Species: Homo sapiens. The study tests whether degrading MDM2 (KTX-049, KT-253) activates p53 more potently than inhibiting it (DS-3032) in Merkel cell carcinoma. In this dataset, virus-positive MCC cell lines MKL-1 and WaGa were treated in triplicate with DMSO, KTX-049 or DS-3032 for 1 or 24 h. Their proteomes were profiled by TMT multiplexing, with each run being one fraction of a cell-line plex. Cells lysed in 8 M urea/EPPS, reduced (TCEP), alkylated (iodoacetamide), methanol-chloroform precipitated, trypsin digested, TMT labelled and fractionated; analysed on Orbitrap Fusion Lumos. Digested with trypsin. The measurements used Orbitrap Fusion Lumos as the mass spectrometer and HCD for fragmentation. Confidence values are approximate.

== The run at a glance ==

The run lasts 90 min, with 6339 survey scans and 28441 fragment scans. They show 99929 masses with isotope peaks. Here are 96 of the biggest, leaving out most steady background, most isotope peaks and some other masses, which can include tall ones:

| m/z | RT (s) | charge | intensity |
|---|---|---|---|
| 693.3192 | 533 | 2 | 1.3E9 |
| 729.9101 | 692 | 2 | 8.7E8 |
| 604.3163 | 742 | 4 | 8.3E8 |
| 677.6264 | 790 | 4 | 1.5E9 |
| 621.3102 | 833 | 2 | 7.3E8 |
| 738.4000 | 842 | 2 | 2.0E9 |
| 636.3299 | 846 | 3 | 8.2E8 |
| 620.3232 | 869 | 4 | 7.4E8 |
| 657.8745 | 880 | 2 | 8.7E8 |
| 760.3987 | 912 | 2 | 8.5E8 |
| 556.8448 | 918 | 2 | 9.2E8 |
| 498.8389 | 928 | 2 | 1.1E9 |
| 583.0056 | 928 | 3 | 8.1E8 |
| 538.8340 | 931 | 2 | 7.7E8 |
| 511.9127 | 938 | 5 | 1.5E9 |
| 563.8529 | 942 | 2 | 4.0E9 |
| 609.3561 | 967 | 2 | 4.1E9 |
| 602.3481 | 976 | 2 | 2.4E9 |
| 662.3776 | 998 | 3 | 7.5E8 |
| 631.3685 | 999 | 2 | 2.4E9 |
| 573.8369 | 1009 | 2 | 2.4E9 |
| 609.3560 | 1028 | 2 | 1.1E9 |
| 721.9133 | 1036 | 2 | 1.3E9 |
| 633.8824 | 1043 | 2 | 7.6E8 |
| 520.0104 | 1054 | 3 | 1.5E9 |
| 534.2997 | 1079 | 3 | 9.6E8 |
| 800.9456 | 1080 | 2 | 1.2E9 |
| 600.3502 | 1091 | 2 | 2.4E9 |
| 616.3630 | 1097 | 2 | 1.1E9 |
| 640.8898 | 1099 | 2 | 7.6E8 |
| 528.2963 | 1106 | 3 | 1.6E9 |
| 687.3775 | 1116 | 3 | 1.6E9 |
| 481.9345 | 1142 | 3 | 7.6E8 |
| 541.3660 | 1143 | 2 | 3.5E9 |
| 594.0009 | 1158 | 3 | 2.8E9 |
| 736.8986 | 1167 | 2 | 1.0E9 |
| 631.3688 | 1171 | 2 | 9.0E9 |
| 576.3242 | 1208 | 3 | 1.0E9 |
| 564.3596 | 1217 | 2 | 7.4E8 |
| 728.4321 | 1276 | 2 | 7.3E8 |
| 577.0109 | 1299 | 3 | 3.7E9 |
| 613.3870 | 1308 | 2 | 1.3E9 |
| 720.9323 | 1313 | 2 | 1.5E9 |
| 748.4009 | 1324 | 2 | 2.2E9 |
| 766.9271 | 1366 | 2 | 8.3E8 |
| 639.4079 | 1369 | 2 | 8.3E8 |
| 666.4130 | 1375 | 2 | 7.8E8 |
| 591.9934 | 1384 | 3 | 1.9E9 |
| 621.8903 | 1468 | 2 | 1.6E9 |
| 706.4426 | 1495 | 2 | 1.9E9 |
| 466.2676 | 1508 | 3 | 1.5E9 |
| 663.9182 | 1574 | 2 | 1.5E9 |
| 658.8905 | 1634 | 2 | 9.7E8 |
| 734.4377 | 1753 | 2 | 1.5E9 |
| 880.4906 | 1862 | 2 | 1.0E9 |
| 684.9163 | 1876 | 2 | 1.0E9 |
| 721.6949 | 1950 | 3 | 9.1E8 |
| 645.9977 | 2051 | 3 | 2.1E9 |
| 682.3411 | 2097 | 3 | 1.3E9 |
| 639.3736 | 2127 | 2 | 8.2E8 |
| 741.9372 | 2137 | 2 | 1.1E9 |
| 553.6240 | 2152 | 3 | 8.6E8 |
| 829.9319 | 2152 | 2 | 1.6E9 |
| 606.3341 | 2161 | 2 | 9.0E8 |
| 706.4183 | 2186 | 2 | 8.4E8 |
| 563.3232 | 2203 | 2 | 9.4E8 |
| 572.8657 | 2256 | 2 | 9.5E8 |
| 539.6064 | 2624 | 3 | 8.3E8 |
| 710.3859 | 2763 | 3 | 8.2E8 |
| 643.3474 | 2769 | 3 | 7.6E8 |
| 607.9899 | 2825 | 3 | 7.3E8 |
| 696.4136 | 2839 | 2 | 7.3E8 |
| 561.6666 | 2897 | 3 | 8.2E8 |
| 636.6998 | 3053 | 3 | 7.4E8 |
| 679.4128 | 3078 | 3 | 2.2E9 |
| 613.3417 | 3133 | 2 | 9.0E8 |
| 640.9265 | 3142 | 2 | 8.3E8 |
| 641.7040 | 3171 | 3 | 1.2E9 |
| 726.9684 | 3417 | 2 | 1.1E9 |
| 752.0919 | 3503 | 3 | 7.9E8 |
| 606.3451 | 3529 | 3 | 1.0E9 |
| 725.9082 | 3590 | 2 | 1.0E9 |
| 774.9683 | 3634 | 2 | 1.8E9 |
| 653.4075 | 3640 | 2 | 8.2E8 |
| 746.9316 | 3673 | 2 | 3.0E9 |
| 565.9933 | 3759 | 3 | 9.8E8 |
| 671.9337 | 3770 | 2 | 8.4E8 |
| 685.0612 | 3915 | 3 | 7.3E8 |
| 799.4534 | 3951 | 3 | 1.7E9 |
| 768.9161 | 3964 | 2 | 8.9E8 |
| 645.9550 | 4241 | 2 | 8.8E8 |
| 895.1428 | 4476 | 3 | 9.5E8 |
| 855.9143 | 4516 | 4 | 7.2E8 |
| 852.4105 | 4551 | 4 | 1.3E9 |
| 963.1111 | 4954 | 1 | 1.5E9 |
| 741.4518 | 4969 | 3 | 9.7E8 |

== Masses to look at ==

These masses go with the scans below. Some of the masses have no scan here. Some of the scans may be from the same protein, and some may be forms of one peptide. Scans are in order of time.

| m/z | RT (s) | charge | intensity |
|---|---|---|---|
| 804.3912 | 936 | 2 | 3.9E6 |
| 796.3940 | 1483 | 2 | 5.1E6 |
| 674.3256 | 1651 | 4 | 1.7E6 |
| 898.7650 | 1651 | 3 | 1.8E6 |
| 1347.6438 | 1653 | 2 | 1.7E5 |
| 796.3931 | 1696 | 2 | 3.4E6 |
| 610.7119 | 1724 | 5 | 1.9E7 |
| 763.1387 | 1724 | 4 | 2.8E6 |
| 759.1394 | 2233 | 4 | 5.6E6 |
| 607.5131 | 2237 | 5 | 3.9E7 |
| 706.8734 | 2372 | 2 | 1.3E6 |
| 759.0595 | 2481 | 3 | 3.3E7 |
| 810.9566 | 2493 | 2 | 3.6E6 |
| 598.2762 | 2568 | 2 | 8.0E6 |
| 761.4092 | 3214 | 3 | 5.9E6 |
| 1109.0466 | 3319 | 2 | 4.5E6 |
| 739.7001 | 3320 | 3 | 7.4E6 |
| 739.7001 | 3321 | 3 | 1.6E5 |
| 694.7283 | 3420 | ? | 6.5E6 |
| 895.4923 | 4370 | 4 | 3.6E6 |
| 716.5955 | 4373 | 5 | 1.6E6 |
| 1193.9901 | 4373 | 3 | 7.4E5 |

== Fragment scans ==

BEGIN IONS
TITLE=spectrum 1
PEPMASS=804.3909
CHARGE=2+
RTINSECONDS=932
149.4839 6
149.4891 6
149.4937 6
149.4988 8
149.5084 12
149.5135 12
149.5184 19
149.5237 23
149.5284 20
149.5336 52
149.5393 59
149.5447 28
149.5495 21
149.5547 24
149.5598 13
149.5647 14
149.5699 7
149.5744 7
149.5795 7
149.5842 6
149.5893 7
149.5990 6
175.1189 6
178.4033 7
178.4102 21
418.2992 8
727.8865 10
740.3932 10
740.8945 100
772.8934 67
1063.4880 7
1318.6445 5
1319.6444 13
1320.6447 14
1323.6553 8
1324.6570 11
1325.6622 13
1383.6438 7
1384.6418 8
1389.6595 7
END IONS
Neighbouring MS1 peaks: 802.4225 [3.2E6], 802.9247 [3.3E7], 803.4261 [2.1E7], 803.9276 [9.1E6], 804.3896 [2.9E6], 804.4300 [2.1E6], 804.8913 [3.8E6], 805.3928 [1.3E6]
Annotated peaks: b1 418.30, y1 175.12
Plausible peptides:
1) [TMTpro]-INYEESM[Oxidation]M[Oxidation]VR	60%

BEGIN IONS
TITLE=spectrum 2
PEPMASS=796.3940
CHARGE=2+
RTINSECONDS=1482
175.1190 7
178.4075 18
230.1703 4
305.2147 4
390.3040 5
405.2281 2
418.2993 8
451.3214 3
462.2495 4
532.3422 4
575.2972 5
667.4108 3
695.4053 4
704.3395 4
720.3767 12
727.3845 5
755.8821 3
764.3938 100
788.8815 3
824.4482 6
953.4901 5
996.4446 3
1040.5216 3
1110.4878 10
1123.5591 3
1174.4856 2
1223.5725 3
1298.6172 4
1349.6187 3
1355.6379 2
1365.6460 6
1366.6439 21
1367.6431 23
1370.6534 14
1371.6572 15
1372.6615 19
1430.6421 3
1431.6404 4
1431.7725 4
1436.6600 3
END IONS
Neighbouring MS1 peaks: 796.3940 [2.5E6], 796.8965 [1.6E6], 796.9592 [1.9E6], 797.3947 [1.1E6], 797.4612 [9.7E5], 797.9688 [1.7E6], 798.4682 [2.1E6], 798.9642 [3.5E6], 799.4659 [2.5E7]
Annotated peaks: precursor-CH4SO++ 764.39, y9-CH4SO 1110.49, b1 418.30, y1 175.12, b4 824.45, y5-CH4SO 575.30, a1 390.30, b5 953.49, intact tag 305.21, b2 532.34, y6-CH4SO 704.34, b3 695.41, b7-CH4SO 1123.56, b6 1040.52, y8-CH4SO 996.44, a3 667.41, y3 405.23, y9 1174.49
Plausible peptides:
1) [TMTpro]-INYEESM[Oxidation]MVR	85%

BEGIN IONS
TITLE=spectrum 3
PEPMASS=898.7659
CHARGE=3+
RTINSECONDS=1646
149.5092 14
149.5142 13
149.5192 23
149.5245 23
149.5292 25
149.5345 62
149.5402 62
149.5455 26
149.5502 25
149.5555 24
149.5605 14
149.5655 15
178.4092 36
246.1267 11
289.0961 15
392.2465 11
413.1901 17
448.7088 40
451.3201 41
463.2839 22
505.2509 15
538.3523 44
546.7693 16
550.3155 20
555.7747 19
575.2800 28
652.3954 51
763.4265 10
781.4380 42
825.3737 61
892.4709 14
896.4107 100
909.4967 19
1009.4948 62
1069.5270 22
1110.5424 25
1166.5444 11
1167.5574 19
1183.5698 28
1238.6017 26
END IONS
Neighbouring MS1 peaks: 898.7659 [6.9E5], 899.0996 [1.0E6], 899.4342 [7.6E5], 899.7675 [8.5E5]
Annotated peaks: b6 896.41, b7 1009.49, b5 825.37, y3 652.40, y2 538.35, y4 781.44, y1 451.32, y7 1183.57, b10 1238.60, b8 1110.54, y6 1069.53, b2 463.28, b3 550.32, y5 909.50, b9 1167.56, internal C[Carbamidomethyl]Q 289.10, y5-NH3 892.47, y7-NH3 1166.54, b1 392.25, y4-H2O 763.43
Plausible peptides:
1) [TMTpro]-SASC[Carbamidomethyl]DALTGAC[Carbamidomethyl]LNC[Carbamidomethyl]QENSK[TMTpro]	99%

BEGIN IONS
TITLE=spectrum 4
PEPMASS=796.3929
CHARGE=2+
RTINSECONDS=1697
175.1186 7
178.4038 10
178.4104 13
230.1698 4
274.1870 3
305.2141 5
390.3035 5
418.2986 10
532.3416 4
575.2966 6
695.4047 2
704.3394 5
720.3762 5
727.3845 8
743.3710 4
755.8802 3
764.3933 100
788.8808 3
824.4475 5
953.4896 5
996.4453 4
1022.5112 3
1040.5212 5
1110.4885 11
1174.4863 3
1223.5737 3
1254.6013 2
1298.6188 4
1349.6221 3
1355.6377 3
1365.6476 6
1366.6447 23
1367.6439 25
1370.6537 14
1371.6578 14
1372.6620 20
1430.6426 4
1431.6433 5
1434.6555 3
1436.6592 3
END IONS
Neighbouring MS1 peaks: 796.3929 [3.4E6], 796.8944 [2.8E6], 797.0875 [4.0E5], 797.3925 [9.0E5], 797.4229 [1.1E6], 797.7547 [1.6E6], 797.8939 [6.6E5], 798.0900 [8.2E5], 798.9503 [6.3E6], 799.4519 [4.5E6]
Same precursor as scan 2, but 4 min later. A modification may sit on another residue here, which would move the fragments between the two sites. Shared peaks include that scan's b1, b2, b3, b4, b5, b6, y1 and y9.
Annotated peaks: precursor-CH4SO++ 764.39, y9-CH4SO 1110.49, b1 418.30, y1 175.12, y5-CH4SO 575.30, b6 1040.52, b5 953.49, a1 390.30, intact tag 305.21, y6-CH4SO 704.34, b4 824.45, b2 532.34, y8-CH4SO 996.45, b6-H2O 1022.51, y2 274.19, y9 1174.49, b3 695.40, b8-CH4SO 1254.60
Plausible peptides:
1) [TMTpro]-INYEESMM[Oxidation]VR	50%
2) [TMTpro]-INYEESM[Oxidation]MVR	40%

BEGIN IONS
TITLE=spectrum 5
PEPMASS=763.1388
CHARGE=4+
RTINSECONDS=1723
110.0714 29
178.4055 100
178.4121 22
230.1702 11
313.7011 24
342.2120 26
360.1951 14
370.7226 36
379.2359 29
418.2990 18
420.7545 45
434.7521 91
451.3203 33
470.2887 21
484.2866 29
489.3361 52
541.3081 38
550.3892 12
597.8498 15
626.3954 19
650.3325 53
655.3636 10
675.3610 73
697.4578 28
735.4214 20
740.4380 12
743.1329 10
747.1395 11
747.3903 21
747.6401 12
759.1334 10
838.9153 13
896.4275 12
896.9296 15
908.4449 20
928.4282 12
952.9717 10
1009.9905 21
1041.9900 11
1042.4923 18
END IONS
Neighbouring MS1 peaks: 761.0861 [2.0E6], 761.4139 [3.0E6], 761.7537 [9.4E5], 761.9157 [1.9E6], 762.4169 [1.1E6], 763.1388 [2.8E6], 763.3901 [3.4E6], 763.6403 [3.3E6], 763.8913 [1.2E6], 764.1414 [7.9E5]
Annotated peaks: b6++ 434.75, y8++ 675.36, b2 489.34, b8++ 541.31, b5++ 370.72, y1 451.32, immonium H 110.07, b7++ 484.29, y3 697.46, b4++ 342.21, b3++ 313.70, precursor-CH4SO++++ isotope 747.39, y14-CH4SO++ 1009.99, b3 626.40, b1 418.30, y14++ isotope 1042.49, b9++ 597.85, y12-CH4SO++ isotope 896.93, y2 550.39, y12-CH4SO++ 896.43, precursor-CH4SO++++ 2nd isotope 747.64, b5 740.44, y12++ 928.43, precursor-CH4SO++++ 747.14, y14++ 1041.99, b10++ 655.36
Plausible peptides:
1) [TMTpro]-LAHGGQVNLDM[Oxidation]EDHRDEDFVK[TMTpro]	98%

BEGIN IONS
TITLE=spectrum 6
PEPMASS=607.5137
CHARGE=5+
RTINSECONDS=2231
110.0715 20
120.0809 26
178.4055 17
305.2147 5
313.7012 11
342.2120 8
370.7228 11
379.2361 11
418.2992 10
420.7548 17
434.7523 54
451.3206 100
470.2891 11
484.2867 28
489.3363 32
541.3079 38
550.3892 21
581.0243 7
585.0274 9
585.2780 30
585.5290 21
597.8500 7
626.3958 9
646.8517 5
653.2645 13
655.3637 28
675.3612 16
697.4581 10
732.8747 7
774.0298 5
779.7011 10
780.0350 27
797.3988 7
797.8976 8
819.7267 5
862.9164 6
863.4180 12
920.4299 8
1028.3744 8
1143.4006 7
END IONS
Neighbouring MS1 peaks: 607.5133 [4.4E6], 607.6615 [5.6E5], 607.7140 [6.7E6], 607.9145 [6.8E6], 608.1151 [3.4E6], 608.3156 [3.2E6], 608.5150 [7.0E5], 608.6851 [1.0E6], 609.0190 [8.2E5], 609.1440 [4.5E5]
Against scan 5, this peptide measures about 15.99 Da lighter. Shared peaks include that scan's b7++, b8++, b9++, b10++, y1, y2, y3 and y8++. Moved by the same mass, divided by the ion's charge: that scan's y12++ to 920.43.
Annotated peaks: y1 451.32, b6++ 434.75, b8++ 541.31, b2 489.34, b10++ 655.36, b7++ 484.29, b18+++ isotope 780.04, immonium F 120.08, y2 550.39, immonium H 110.07, y8++ 675.36, y11++ isotope 863.42, b3++ 313.70, b5++ 370.72, b18+++ 779.70, y3 697.46, b1 418.30, b3 626.40, y10++ isotope 797.90, b4++ 342.21, y12++ 920.43, b9++ 597.85, y10++ 797.40, y9++ 732.87, y11++ 862.92, intact tag 305.21, b10-NH3++ 646.85
Plausible peptides:
1) [TMTpro]-LAHGGQVNLDMEDHRDEDFVK[TMTpro]	99%

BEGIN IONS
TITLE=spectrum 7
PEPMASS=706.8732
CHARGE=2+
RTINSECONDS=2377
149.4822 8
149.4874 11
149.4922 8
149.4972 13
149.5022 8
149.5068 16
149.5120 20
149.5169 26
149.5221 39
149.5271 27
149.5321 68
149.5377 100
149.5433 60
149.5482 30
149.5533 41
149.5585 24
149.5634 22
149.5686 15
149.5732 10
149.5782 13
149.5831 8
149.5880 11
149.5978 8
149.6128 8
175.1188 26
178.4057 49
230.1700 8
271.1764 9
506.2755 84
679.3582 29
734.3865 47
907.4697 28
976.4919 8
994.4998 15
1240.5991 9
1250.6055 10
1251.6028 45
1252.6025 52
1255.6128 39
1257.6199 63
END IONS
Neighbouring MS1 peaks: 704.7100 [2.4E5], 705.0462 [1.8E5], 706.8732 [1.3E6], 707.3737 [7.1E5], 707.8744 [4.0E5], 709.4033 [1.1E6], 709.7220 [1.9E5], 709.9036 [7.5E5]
Annotated peaks: y4 506.28, y6 734.39, b4 679.36, b6 907.47, y1 175.12, b7 994.50, y2-NH3 271.18, b7-H2O 976.49
Plausible peptides:
1) [TMTpro]-STADLDSMLR	75%

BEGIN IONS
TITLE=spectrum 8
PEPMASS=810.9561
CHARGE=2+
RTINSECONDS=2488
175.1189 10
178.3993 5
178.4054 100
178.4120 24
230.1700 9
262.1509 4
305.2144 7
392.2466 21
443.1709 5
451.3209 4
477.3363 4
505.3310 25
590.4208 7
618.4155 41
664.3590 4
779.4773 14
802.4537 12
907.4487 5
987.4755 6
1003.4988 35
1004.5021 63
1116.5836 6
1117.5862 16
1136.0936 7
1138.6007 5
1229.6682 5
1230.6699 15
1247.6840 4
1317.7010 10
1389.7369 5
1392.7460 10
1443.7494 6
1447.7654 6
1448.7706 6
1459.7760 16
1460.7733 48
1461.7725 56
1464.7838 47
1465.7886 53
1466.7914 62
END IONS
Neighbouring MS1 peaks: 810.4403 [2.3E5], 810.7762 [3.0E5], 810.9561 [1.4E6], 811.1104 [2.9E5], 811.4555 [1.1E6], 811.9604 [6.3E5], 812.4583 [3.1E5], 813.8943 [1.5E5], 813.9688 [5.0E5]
Annotated peaks: b3 618.42, y9 1003.50, b2 505.33, b1 392.25, y1 175.12, intact tag 305.21, a3 590.42, y10 1116.58, internal PGC[Carbamidomethyl]Q 443.17, y11 1229.67, a2 477.34, y2 262.15
Plausible peptides:
1) [TMTpro]-SLLPGC[Carbamidomethyl]QSVISR	90%

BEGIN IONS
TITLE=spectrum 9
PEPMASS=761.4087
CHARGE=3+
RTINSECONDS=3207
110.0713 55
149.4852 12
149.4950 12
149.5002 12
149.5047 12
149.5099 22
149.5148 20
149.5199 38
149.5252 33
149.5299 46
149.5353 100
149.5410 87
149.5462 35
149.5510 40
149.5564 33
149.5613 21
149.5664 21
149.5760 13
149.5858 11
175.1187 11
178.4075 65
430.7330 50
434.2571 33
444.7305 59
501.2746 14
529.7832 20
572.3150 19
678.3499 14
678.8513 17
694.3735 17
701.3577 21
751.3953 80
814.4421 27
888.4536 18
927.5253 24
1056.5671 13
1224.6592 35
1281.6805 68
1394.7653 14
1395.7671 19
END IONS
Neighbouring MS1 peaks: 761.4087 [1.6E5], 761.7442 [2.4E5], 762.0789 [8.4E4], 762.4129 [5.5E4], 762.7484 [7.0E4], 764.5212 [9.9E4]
Annotated peaks: b4 751.40, y13 1281.68, b5++ 444.73, immonium H 110.07, y12 1224.66, b1 434.26, y8 814.44, y9 927.53, y7 701.36, b7++ 529.78, y6 572.32, y14 isotope 1395.77, b5 888.45, b10++ isotope 678.85, b3 694.37, y5 501.27, y14 1394.77, b10++ 678.35, y10 1056.57, y1 175.12
Plausible peptides:
1) [TMTpro]-EPYGHLGPAELLEASPAAR	99%

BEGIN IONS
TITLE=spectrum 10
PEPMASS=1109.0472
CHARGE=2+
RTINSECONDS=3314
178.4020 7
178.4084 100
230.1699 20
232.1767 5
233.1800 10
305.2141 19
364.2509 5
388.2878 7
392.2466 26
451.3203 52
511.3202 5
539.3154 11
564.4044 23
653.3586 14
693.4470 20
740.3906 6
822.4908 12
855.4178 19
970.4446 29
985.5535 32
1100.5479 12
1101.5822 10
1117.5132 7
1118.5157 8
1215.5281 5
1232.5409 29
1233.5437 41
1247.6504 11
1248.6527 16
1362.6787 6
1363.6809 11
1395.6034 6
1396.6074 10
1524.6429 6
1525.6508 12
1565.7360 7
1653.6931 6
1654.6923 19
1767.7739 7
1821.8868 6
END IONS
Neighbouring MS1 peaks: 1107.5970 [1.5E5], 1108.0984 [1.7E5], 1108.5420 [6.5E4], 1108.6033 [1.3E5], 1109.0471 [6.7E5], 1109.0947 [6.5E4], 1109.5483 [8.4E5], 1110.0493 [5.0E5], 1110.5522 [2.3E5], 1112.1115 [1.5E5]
Annotated peaks: y1 451.32, b8 isotope 1233.54, y5 985.55, b8 1232.54, b6 970.44, b1 392.25, y2 564.40, y3 693.45, intact tag 305.21, b5 855.42, y7 isotope 1248.65, b3 653.36, y4 822.49, b2 539.32, y7 1247.65, b9 isotope 1396.61, b7 isotope 1118.52, b7 1117.51, y8 1362.68, b10 1524.64, b4 740.39, b9 1395.60, b11 1653.69, a1 364.25, a2 511.32
Plausible peptides:
1) [TMTpro]-SFNSDDFDYEELK[TMTpro]	99%

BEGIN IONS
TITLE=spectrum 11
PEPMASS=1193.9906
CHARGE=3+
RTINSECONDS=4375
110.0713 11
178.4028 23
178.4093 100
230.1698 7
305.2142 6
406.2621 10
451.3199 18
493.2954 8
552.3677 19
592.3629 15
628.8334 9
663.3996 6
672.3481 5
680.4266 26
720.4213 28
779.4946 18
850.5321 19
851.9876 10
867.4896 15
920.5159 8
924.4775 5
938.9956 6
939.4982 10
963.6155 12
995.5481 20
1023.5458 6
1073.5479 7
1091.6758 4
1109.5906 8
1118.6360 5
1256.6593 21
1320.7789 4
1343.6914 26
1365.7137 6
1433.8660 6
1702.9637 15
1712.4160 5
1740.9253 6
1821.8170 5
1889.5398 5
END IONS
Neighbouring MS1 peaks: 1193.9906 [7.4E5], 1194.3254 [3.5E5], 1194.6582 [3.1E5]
Annotated peaks: b4 720.42, b9 1343.69, y3 680.43, b8 1256.66, b6 995.55, y2 552.37, y5 850.53, y1 451.32, y4 779.49, b5 867.49, y13 1702.96, b3 592.36, y6 963.62, immonium H 110.07, b1 406.26, b14++ isotope 939.50, y13++ 851.99, b7 1109.59, y14++ 920.52, b2 493.30, b17++ 1073.55, y10 1433.87, b14++ 939.00, y3-NH3 663.40, intact tag 305.21, y18++ 1118.64, y9 1320.78, y7 1091.68
Plausible peptides:
1) [TMTpro]-TSVQFQNFSPTVVHPGDLQTQLAVQTK[TMTpro] as its M+1 isotope	99%

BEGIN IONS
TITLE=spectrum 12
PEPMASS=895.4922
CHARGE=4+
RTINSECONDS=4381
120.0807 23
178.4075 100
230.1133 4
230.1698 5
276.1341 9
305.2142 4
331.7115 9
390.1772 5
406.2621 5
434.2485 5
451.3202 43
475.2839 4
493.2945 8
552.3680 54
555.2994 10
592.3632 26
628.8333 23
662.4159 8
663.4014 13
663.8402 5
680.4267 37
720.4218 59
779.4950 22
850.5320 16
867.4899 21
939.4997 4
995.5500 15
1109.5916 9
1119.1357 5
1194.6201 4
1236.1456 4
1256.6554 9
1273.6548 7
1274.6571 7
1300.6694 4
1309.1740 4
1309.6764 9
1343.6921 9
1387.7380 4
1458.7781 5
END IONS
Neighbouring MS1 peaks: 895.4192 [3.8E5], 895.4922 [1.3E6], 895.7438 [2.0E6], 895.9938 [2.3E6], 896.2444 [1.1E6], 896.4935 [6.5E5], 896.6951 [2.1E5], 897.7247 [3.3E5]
Annotated peaks: b4 720.42, y2 552.37, y1 451.32, y3 680.43, b3 592.36, immonium F 120.08, y4 779.50, b5 867.49, y5 850.53, b6 995.55, y3-NH3 663.40, b9 1343.69, y3-H2O++ 331.71, internal QF 276.13, b7 1109.59, b8 1256.66, b2 493.29, y3-H2O 662.42, b1 406.26, internal FQN 390.18, b2-H2O 475.28, internal QT 230.11, intact tag 305.21
Plausible peptides:
1) [TMTpro]-TSVQFQNFSPTVVHPGDLQTQLAVQTK[TMTpro]	99%

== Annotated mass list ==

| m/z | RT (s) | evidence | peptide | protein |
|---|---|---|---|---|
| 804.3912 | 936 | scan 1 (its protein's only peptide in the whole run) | [TMTpro]-INYEESM[Oxidation]M[Oxidation]VR (uncertain) | NGDN, if the peptide is right (rests on one peptide) |
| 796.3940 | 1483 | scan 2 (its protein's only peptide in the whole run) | [TMTpro]-INYEESM[Oxidation]MVR | NGDN (rests on one peptide) |
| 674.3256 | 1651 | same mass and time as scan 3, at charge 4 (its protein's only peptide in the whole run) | [TMTpro]-SASC[Carbamidomethyl]DALTGAC[Carbamidomethyl]LNC[Carbamidomethyl]QENSK[TMTpro] | MEGF9 (rests on one peptide) |
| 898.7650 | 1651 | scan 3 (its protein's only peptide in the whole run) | [TMTpro]-SASC[Carbamidomethyl]DALTGAC[Carbamidomethyl]LNC[Carbamidomethyl]QENSK[TMTpro] | MEGF9 (rests on one peptide) |
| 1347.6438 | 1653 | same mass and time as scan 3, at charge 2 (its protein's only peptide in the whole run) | [TMTpro]-SASC[Carbamidomethyl]DALTGAC[Carbamidomethyl]LNC[Carbamidomethyl]QENSK[TMTpro] | MEGF9 (rests on one peptide) |
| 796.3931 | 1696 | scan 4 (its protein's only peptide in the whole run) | [TMTpro]-INYEESMM[Oxidation]VR (site uncertain) | NGDN (rests on one peptide) |
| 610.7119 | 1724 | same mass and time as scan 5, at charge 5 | [TMTpro]-LAHGGQVNLDM[Oxidation]EDHRDEDFVK[TMTpro] | NSFL1C |
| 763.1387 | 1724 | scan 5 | [TMTpro]-LAHGGQVNLDM[Oxidation]EDHRDEDFVK[TMTpro] | NSFL1C |
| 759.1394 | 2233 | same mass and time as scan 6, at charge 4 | [TMTpro]-LAHGGQVNLDMEDHRDEDFVK[TMTpro] | NSFL1C |
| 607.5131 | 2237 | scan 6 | [TMTpro]-LAHGGQVNLDMEDHRDEDFVK[TMTpro] | NSFL1C |
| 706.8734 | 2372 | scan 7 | [TMTpro]-STADLDSMLR (uncertain) | RIOX1, if the peptide is right |
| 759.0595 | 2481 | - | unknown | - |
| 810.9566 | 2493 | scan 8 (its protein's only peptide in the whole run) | [TMTpro]-SLLPGC[Carbamidomethyl]QSVISR | ETHE1 (rests on one peptide) |
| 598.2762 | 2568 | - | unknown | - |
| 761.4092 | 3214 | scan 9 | [TMTpro]-EPYGHLGPAELLEASPAAR | RIOX1 |
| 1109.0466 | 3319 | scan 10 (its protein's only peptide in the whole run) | [TMTpro]-SFNSDDFDYEELK[TMTpro] | GID4 (rests on one peptide) |
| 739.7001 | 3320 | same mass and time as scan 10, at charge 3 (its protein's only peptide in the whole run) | [TMTpro]-SFNSDDFDYEELK[TMTpro] | GID4 (rests on one peptide) |
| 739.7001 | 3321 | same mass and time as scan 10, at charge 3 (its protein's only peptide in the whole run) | [TMTpro]-SFNSDDFDYEELK[TMTpro] | GID4 (rests on one peptide) |
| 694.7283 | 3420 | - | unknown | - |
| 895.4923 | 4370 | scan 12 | [TMTpro]-TSVQFQNFSPTVVHPGDLQTQLAVQTK[TMTpro] | AP2A1 |
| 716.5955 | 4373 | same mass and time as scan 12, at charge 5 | [TMTpro]-TSVQFQNFSPTVVHPGDLQTQLAVQTK[TMTpro] | AP2A1 |
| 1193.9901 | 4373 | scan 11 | [TMTpro]-TSVQFQNFSPTVVHPGDLQTQLAVQTK[TMTpro] as its M+1 isotope | AP2A1 |